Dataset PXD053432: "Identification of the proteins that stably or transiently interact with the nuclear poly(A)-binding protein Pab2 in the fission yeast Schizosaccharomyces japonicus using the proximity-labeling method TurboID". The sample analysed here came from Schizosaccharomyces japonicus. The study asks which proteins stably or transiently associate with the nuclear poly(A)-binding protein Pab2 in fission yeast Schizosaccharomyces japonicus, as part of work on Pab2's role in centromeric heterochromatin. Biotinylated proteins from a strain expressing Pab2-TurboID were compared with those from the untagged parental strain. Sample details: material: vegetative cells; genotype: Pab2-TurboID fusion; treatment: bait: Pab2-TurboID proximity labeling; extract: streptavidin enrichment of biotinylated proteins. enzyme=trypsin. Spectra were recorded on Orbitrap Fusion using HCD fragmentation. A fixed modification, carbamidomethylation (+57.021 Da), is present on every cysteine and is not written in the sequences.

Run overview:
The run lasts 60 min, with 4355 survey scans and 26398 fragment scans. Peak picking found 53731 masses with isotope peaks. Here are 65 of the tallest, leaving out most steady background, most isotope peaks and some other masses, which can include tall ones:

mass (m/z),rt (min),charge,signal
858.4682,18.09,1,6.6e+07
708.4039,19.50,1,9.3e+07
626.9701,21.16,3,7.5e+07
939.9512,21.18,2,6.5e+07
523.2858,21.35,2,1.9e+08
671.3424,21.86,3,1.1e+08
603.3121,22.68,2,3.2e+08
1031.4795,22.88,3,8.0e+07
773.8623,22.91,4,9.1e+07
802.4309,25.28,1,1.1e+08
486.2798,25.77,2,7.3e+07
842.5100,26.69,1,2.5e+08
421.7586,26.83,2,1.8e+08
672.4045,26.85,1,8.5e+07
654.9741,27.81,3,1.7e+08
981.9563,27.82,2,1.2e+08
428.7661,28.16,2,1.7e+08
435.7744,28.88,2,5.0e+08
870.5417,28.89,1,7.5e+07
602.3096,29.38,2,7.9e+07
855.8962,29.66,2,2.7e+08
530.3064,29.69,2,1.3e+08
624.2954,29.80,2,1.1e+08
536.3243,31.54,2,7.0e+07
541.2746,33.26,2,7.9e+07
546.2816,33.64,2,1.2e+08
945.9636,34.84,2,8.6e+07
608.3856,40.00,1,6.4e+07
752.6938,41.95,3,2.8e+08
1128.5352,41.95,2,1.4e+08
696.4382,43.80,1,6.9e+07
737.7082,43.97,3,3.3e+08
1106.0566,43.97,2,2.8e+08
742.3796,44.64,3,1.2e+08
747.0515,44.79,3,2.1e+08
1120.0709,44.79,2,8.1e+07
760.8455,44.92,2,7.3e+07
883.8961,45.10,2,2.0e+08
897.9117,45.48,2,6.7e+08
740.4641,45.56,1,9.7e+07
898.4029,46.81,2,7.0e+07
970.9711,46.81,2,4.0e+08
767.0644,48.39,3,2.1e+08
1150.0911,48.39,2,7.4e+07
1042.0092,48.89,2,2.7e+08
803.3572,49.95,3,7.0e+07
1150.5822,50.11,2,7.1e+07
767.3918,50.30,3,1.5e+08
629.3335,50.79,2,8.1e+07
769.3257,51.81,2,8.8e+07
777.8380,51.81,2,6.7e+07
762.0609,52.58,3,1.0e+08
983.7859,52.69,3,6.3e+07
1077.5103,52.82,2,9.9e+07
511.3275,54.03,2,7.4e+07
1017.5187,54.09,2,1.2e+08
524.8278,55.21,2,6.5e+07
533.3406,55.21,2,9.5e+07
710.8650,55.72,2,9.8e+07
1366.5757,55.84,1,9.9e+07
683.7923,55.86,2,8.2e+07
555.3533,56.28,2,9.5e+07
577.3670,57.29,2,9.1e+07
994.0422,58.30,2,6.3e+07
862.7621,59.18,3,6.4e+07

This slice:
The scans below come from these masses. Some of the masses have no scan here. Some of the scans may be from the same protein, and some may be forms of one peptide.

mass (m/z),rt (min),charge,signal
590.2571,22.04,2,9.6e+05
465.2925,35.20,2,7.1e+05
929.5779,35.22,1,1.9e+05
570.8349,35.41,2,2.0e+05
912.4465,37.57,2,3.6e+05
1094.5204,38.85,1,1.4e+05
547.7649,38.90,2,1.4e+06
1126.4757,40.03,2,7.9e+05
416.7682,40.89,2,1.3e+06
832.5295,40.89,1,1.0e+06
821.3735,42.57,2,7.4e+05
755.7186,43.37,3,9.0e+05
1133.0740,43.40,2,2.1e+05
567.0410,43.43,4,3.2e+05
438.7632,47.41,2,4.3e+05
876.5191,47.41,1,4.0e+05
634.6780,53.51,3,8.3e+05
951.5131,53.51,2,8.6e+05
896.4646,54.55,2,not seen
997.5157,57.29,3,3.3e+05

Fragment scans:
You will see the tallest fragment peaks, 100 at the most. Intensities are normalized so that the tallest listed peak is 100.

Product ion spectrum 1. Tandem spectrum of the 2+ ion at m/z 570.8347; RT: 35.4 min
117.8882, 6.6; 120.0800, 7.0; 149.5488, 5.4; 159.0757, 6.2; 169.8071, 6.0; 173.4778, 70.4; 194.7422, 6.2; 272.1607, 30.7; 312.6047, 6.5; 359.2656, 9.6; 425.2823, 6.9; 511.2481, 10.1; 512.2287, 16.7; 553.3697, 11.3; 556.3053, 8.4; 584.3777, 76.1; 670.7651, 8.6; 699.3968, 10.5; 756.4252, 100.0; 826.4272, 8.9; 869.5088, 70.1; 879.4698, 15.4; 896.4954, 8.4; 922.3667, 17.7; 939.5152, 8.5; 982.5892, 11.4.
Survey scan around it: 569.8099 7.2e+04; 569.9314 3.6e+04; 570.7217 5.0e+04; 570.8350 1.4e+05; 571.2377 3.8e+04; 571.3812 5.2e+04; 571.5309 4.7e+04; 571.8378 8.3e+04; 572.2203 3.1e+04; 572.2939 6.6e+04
Labelled peaks: y3 +IVK = 359.2656, y5 +PQ = 584.3777, y6 +D = 699.3968, y7 +G = 756.4252, y8 +L = 869.5088, y9 +I = 982.5892, b2 +SA = 159.0757, b3 +I = 272.1607
Assignment: SAILGDPQIVK 99%

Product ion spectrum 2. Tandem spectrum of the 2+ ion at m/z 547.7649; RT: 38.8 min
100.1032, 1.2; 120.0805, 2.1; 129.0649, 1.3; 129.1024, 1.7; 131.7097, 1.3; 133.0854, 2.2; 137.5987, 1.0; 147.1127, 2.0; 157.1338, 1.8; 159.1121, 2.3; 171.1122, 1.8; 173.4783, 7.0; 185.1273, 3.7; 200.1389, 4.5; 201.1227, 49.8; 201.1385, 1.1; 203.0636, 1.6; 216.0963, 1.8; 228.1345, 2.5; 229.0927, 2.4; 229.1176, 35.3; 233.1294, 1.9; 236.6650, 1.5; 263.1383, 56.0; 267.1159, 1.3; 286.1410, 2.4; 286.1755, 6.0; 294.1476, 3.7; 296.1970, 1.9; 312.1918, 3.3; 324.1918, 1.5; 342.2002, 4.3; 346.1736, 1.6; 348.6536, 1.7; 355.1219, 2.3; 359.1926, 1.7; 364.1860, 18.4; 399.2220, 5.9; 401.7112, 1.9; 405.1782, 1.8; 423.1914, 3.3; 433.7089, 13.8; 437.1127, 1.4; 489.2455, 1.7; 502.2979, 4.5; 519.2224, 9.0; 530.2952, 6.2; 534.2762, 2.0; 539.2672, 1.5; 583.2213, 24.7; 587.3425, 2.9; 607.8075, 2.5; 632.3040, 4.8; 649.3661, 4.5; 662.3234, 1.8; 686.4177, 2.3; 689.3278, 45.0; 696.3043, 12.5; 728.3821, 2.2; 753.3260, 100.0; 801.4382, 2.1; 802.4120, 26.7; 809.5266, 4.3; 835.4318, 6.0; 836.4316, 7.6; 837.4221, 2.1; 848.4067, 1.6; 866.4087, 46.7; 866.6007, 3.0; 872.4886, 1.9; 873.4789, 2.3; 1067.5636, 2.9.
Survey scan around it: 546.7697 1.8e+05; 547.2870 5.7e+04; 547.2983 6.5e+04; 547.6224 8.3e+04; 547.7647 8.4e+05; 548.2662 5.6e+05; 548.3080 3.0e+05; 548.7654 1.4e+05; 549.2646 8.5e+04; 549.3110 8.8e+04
Labelled peaks: y1 +K = 147.1127, y2 +M(+15.99) = 294.1476, y3 +E = 423.1914, y4 +C = 583.2213, y5 +L = 696.3043, y5(2+) = 348.6536, y6 +G = 753.3260, y7 +L = 866.4087, y7(2+) = 433.7089, b2 +DL = 229.1176, b3 +L = 342.2002, b4 +G = 399.2220, y1-18 = 129.1024, y3-64 = 359.1926, y3-18 = 405.1782, y4-64 = 519.2224, y5-64 = 632.3040, y6-64 = 689.3278, y7-64 = 802.4120, y7-18 = 848.4067, y7-64(2+) = 401.7112, b3-18 = 324.1918, a2 = 201.1227, internal LG = 171.1122, internal CEM(+15.99) = 437.1127
Assignment: DLLGLCEM(+15.99)K 99%

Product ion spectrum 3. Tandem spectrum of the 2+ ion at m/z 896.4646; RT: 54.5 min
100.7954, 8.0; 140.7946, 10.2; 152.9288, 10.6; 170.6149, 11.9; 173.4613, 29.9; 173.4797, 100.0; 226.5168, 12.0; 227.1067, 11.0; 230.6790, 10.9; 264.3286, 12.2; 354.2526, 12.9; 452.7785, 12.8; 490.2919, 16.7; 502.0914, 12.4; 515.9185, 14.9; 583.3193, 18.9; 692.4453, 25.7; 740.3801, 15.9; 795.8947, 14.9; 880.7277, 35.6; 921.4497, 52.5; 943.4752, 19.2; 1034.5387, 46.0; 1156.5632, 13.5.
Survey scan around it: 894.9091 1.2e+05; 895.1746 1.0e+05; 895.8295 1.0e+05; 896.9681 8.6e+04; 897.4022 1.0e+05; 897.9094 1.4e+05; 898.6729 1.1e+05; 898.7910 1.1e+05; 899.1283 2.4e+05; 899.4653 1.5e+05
Labelled peaks: y4 = 490.2919, y8 = 921.4497, y9 +I = 1034.5387, b7-18 = 740.3801, b11-17 = 1156.5632
Assignment: IDSLDTLISQSETLEK 60%

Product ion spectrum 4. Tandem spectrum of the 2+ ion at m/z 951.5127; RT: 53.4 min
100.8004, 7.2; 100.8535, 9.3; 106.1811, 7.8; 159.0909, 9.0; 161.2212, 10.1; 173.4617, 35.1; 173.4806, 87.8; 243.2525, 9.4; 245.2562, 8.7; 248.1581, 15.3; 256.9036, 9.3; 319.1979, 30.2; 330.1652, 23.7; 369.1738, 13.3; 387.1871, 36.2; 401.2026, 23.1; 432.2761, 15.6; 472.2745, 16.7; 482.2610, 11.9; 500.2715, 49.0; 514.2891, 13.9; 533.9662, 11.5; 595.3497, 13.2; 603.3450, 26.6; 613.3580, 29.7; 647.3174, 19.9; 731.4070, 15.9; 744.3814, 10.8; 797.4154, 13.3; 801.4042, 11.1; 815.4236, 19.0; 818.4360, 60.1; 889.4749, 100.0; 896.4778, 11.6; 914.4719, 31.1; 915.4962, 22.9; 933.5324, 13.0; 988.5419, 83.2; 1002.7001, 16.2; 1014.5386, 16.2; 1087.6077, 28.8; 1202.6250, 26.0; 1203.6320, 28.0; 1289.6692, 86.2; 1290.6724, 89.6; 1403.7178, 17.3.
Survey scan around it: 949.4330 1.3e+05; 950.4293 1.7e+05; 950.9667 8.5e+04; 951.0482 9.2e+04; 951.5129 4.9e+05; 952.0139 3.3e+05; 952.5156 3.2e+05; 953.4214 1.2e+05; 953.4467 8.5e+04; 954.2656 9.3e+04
Labelled peaks: y2 +TK = 248.1581, y3 +A = 319.1979, y4 +I = 432.2761, y6 +GN = 603.3450, y7 +Q = 731.4070, y8 +S = 818.4360, y9 +A = 889.4749, y10 +V = 988.5419, y11 +V = 1087.6077, y12 +D = 1202.6250, y13 +S = 1289.6692, b4 = 387.1871, b5 +L = 500.2715, b6 +I = 613.3580, b8 +SD = 815.4236, b9 +V = 914.4719, y8-17 = 801.4042, b4-18 = 369.1738, b5-18 = 482.2610, b6-18 = 595.3497, b9-18 = 896.4778, a5 = 472.2745, internal SEL = 330.1652, internal SDVV = 401.2026, y12 13C = 1203.6320, y13 13C = 1290.6724
Assignment: AVSELISDVVASQGNIATK 99%

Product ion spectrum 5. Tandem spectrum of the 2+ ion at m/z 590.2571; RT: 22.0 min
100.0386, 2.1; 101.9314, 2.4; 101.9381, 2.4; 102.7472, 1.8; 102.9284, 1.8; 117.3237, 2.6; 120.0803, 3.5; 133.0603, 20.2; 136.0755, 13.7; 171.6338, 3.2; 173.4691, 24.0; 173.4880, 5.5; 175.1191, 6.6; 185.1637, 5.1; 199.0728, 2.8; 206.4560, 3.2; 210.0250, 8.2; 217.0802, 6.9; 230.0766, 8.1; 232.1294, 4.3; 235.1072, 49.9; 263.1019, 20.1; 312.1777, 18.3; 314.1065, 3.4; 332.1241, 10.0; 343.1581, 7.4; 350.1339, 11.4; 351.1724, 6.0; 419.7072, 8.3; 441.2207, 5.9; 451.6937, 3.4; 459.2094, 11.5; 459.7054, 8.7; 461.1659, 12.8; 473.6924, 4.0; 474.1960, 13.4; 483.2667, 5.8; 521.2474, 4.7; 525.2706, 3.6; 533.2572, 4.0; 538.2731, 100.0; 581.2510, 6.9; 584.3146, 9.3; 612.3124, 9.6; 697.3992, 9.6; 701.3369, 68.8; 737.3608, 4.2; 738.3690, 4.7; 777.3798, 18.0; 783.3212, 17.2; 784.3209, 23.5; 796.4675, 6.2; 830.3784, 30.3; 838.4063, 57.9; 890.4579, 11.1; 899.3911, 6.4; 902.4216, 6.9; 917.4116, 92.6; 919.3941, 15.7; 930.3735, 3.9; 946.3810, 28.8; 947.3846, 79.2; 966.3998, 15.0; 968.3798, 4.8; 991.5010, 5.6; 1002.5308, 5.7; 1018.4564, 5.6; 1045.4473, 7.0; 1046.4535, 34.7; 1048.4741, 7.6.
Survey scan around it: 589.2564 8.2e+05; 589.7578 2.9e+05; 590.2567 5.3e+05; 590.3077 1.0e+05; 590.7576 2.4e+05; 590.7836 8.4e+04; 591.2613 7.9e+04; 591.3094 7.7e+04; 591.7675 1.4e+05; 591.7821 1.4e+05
Labelled peaks: y1 +R = 175.1191, y2 +H = 312.1777, y3 +E = 441.2207, y4 +P = 538.2731, y5 +Y = 701.3369, y5(2+) = 351.1724, y6 +E = 830.3784, y7 +S = 917.4116, y7(2+) = 459.2094, b2 +DF = 263.1019, b3 +S = 350.1339, y4-17 = 521.2474, b3-18 = 332.1241, b4-18 = 461.1659, a2 = 235.1072, p-18(2+) = 581.2510, internal SE-18 = 199.0728, internal SE = 217.0802, immonium F = 120.0803, immonium Y = 136.0755
Assignment: DFSEYPEHR 99%

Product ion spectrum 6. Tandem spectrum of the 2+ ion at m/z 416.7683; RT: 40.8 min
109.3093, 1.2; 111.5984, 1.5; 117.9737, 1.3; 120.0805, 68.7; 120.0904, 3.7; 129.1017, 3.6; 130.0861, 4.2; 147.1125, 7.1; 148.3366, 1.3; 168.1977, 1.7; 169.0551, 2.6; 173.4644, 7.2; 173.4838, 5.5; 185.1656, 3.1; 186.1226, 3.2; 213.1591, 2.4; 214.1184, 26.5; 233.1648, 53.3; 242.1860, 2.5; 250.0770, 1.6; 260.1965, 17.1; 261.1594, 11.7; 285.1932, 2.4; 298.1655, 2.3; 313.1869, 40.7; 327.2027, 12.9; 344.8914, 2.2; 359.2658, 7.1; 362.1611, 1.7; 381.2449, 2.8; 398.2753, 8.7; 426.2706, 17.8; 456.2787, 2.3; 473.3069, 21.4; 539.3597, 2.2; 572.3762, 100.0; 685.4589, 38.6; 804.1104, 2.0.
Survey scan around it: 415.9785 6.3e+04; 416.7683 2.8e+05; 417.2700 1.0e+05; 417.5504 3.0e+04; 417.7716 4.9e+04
Labelled peaks: y1 +K = 147.1125, y2 +I = 260.1965, y3 +V = 359.2658, y4 +N = 473.3069, y5 +V = 572.3762, y6 +L = 685.4589, b2 +FL = 261.1594, y1-18 = 129.1017, y1-17 = 130.0861, y2-18 = 242.1860, y4-17 = 456.2787, a2 = 233.1648, internal LV-28 = 185.1656, internal VN-28 = 186.1226, internal LV = 213.1591, internal VN = 214.1184, internal VNV = 313.1869, internal LVN = 327.2027, internal LVNV = 426.2706, immonium F = 120.0805
Assignment: FLVNVIK 99%

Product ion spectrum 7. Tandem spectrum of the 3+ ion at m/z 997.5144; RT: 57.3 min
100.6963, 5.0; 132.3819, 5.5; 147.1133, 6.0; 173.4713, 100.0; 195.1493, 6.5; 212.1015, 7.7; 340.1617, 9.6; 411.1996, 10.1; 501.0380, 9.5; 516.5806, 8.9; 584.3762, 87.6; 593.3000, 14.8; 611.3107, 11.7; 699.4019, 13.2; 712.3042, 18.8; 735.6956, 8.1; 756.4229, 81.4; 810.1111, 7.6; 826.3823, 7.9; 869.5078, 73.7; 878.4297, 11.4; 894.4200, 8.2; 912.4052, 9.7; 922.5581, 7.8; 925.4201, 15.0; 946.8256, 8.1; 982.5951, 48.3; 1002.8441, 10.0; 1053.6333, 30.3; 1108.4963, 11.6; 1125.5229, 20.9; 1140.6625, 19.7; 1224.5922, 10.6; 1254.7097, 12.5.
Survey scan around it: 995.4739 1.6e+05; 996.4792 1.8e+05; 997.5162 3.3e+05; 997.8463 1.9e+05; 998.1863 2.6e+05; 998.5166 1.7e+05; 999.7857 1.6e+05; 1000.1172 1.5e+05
Compared with scan 1, this peptide measures about 1849.87 Da heavier. The peaks in common include scan 1's y5, y6, y7, y8 and y9.
Labelled peaks: y1 +K = 147.1133, y5 = 584.3762, y6 +D = 699.4019, y7 +G = 756.4229, y8 +L = 869.5078, y9 +I = 982.5951, y10 +A = 1053.6333, y11 +S = 1140.6625, y12 +N = 1254.7097, b6 = 611.3107, b8 +WD = 912.4052, b10 +NV = 1125.5229, b11 +V = 1224.5922, b6-18 = 593.3000, b8-18 = 894.4200, b10-17 = 1108.4963, internal PN = 212.1015, internal PNQ = 340.1617, internal PNQA = 411.1996, internal PNQAWD = 712.3042
Assignment: SLPNQAWDNVVQQAGQNSAILGDPQIVK 90%

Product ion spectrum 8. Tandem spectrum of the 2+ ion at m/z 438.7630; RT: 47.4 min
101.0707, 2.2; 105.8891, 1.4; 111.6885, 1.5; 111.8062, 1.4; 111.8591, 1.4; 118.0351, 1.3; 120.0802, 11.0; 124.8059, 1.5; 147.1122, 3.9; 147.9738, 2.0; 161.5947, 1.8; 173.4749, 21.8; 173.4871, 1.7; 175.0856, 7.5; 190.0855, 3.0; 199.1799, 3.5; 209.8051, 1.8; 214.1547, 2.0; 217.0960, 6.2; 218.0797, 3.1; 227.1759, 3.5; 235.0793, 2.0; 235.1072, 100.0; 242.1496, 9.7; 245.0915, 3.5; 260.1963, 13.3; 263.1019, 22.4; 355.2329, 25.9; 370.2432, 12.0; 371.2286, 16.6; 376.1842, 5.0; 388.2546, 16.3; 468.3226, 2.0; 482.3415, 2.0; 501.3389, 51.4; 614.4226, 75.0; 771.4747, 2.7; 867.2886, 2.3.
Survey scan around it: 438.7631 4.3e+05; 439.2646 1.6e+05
Labelled peaks: y1 +K = 147.1122, y2 +L = 260.1963, y3 +Q = 388.2546, y4 +I = 501.3389, y5 +L = 614.4226, b2 +DF = 263.1019, b3 +L = 376.1842, y3-18 = 370.2432, y3-17 = 371.2286, b2-18 = 245.0915, a2 = 235.1072, internal LI-28 = 199.1799, internal IQ-28 = 214.1547, internal LI = 227.1759, internal IQ = 242.1496, internal LIQ = 355.2329, immonium Q = 101.0707, immonium F = 120.0802
Assignment: DFLIQLK 98%

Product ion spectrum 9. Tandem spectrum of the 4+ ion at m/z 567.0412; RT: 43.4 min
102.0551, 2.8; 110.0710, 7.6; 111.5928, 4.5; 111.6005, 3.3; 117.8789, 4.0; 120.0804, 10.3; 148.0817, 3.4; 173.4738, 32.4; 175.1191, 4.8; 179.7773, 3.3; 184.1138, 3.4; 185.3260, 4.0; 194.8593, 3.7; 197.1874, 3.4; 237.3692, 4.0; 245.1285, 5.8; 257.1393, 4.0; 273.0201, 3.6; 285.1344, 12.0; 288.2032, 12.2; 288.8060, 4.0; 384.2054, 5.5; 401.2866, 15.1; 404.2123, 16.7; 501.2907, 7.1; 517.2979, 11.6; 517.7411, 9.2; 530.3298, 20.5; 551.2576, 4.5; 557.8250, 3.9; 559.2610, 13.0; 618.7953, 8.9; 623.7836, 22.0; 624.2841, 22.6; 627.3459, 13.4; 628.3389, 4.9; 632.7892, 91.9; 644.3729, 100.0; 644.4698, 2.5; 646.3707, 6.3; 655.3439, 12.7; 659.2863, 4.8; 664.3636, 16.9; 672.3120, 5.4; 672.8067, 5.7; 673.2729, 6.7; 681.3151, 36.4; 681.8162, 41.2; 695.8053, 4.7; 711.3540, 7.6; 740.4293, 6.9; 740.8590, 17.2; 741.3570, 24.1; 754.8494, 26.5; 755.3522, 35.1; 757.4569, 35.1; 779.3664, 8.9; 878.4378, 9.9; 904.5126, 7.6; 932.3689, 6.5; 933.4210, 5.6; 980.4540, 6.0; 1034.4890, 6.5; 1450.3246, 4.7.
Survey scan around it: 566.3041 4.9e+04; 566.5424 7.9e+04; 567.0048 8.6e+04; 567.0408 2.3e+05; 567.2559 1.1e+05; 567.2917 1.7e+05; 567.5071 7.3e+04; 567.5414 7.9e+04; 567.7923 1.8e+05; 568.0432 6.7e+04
Labelled peaks: y1 +R = 175.1191, y2 +I = 288.2032, y3 +I = 401.2866, y4 +E = 530.3298, y5 +N = 644.3729, y6 +I = 757.4569, y8(2+) +PF = 501.2907, b2 +HF = 285.1344, b3 +V = 384.2054, b6 +AQQ = 711.3540, b9 +HGE = 1034.4890, b9(2+) = 517.7411, b11(2+) +TE = 632.7892, b12(2+) +P = 681.3151, b13(2+) +F = 754.8494, y5-17 = 627.3459, y6-17 = 740.4293, b10-18(2+) = 559.2610, b11-18(2+) = 623.7836, b12-18(2+) = 672.3120, b12-17(2+) = 672.8067, a2 = 257.1393, internal PF = 245.1285, immonium E = 102.0551, immonium H = 110.0710, immonium F = 120.0804, b11-18(2+) 13C = 624.2841, b12(2+) 13C = 681.8162, b13(2+) 13C = 755.3522
Assignment: HFVAQQHGETEPFINEIIR 99%

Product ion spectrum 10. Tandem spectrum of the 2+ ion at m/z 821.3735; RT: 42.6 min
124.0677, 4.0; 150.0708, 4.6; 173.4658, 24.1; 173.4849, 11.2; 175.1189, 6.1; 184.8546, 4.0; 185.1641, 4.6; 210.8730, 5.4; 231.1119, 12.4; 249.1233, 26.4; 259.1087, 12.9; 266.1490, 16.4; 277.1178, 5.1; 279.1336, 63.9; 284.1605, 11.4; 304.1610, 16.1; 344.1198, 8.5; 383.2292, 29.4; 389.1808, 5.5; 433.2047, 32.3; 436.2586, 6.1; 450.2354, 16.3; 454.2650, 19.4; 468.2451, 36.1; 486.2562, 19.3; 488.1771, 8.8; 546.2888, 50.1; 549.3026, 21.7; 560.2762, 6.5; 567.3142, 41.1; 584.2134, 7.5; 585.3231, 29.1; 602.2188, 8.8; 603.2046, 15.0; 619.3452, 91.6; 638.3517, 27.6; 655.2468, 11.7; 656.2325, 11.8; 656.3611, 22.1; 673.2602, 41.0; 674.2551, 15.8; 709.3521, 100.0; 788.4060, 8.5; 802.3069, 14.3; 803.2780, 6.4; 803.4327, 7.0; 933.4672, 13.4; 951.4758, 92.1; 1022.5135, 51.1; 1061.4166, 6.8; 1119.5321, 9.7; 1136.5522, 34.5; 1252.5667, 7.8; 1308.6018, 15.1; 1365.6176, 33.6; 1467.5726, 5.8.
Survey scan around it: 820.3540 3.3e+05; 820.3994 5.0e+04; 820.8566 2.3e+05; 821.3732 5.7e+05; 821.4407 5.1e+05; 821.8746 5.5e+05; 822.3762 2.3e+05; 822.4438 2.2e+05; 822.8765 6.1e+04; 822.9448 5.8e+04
Labelled peaks: y1 +R = 175.1189, y2 +E = 304.1610, y3 +E = 433.2047, y4 +L = 546.2888, y5 +Y = 709.3521, y7 +EL = 951.4758, y8 +A = 1022.5135, y9 +N = 1136.5522, y11 +GD = 1308.6018, y12 +G = 1365.6176, b2 +EF = 277.1178, y7-18 = 933.4672, y9-17 = 1119.5321, y9-17(2+) = 560.2762, b2-18 = 259.1087, b5-18 = 488.1771, b6-18 = 602.2188, b6-17 = 603.2046, b7-18 = 673.2602, b8-18 = 802.3069, b8-17 = 803.2780, a2 = 249.1233, internal GGDN = 344.1198
Assignment: EFGGDNAELYLEER 99%

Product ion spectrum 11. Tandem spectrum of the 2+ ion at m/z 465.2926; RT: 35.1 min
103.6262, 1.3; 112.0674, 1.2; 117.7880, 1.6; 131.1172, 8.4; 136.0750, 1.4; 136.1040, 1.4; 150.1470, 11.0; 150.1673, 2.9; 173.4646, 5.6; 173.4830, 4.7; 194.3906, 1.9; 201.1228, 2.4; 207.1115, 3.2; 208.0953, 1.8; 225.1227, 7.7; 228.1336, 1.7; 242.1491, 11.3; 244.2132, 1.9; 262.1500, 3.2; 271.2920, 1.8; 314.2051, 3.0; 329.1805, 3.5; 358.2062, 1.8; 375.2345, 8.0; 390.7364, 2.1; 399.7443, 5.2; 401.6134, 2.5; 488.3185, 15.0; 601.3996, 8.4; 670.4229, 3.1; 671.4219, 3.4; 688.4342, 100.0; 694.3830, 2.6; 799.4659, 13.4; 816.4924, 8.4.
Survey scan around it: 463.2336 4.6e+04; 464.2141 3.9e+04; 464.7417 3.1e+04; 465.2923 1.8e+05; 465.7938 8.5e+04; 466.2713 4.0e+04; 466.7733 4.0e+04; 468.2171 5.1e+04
Labelled peaks: y2 +SR = 262.1500, y3 +L = 375.2345, y4 +I = 488.3185, y5 +L = 601.3996, y6 +S = 688.4342, y7 +Q = 816.4924, b2 +LQ = 242.1491, b3 +S = 329.1805, y3-17 = 358.2062, y6-18 = 670.4229, y7-17 = 799.4659, y7-18(2+) = 399.7443, b2-17 = 225.1227, internal SL = 201.1228, internal SLI = 314.2051
Assignment: LQSLILSR 99%

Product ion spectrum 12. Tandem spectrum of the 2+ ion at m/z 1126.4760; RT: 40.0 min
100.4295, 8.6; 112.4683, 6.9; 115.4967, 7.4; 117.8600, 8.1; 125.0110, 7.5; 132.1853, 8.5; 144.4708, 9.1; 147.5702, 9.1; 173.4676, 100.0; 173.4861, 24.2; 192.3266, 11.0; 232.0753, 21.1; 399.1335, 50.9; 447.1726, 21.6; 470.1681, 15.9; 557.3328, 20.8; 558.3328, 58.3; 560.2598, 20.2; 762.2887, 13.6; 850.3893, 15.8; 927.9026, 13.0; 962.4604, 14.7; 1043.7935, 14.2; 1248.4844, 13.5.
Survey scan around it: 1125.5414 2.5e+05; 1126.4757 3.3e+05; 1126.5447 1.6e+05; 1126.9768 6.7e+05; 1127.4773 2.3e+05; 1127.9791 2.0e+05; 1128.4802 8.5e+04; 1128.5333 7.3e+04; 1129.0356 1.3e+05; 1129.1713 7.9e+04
Labelled peaks: y3 +CGY = 399.1335, y4 +A = 470.1681, y6 +YE = 762.2887, y10 = 1248.4844, b4 = 447.1726, b5 +L = 560.2598
Assignment: TTEDLTSQQTHTFYEACGY 90%

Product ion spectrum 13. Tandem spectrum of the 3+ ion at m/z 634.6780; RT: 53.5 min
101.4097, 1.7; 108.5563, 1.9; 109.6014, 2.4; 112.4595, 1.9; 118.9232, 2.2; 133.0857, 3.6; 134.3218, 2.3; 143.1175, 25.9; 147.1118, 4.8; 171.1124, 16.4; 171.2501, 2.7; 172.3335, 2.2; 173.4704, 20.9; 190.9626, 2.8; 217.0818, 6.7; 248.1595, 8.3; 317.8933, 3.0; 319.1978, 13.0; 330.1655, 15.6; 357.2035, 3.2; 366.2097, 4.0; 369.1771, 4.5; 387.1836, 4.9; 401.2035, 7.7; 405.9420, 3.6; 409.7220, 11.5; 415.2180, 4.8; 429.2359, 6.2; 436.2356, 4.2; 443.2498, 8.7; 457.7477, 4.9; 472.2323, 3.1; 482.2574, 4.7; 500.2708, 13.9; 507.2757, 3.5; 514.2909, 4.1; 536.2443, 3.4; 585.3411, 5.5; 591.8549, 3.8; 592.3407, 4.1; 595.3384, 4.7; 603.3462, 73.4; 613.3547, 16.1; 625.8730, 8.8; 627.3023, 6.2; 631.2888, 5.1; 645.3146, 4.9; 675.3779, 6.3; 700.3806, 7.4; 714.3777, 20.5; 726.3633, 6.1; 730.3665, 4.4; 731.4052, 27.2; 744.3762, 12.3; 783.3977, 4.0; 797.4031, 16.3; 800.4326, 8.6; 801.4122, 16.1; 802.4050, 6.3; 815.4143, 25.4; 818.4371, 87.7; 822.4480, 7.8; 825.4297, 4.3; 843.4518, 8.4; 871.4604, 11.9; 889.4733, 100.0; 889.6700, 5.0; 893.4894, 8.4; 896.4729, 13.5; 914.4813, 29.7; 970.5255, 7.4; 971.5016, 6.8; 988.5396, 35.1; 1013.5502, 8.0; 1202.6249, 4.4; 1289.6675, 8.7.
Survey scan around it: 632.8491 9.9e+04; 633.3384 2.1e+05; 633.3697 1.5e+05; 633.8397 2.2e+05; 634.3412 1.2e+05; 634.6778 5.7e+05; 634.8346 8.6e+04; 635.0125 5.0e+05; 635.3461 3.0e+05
Same neutral mass as scan 4, in a different charge state and at about the same time. Recurring here: that scan's y3, y6, y7, y8, y9, y10, y12 and y13.
Labelled peaks: y1 +K = 147.1118, y2 +T = 248.1595, y3 +A = 319.1978, y6 +GNI = 603.3462, y7 +Q = 731.4052, y7(2+) = 366.2097, y8 +S = 818.4371, y8(2+) = 409.7220, y9 +A = 889.4733, y10 +V = 988.5396, y12 +DV = 1202.6249, y13 +S = 1289.6675, b2 +AV = 171.1124, b4 +SE = 387.1836, b5 +L = 500.2708, b6 +I = 613.3547, b7 +S = 700.3806, b8 +D = 815.4143, b9 +V = 914.4813, b10 +V = 1013.5502, y6-18 = 585.3411, y7-17 = 714.3777, y7-18(2+) = 357.2035, y8-18 = 800.4326, y8-17 = 801.4122, y8-17(2+) = 401.2035, y9-18 = 871.4604, y9-18(2+) = 436.2356, y10-18 = 970.5255, b4-18 = 369.1771, b5-18 = 482.2574, b6-18 = 595.3384, b8-18 = 797.4031, b9-18 = 896.4729, a2 = 143.1175, internal SE = 217.0818, internal SEL = 330.1655, internal ISDV = 415.2180, internal VSEL = 429.2359, internal SELI = 443.2498
Assignment: AVSELISDVVASQGNIATK 99%

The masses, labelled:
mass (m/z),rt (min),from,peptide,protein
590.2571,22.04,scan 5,DFSEYPEHR,crm1
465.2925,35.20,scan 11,LQSLILSR,crm1
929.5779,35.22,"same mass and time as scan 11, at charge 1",LQSLILSR,crm1
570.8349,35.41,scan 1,SAILGDPQIVK,crm1
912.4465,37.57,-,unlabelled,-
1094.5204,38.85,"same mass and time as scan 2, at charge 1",DLLGLCEM(+15.99)K,crm1
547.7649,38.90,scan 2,DLLGLCEM(+15.99)K,crm1
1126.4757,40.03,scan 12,TTEDLTSQQTHTFYEACGY,crm1
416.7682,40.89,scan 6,FLVNVIK,crm1
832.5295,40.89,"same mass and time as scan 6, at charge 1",FLVNVIK,crm1
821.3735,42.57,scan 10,EFGGDNAELYLEER,crm1
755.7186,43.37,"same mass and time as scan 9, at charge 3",HFVAQQHGETEPFINEIIR,crm1
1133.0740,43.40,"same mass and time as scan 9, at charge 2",HFVAQQHGETEPFINEIIR,crm1
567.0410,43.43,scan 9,HFVAQQHGETEPFINEIIR,crm1
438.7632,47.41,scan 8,DFLIQLK,crm1
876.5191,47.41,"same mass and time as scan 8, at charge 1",DFLIQLK,crm1
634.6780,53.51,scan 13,AVSELISDVVASQGNIATK,crm1
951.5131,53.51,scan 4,AVSELISDVVASQGNIATK,crm1
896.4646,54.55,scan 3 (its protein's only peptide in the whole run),IDSLDTLISQSETLEK (uncertain),"vma5, if the peptide is right (rests on one peptide)"
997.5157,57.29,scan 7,SLPNQAWDNVVQQAGQNSAILGDPQIVK,crm1

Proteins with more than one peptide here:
- Scans 1, 2, 4, 5, 6, 7, 8, 9, 10, 11, 12 and 13: 11 peptides of Nuclear export receptor Crm1 (crm1, B6K0G5). These scans cover residues 517-532, 599-617, 622-640, 660-687, 724-742, 838-846, 943-950 and 1023-1043 of its 1078 residues.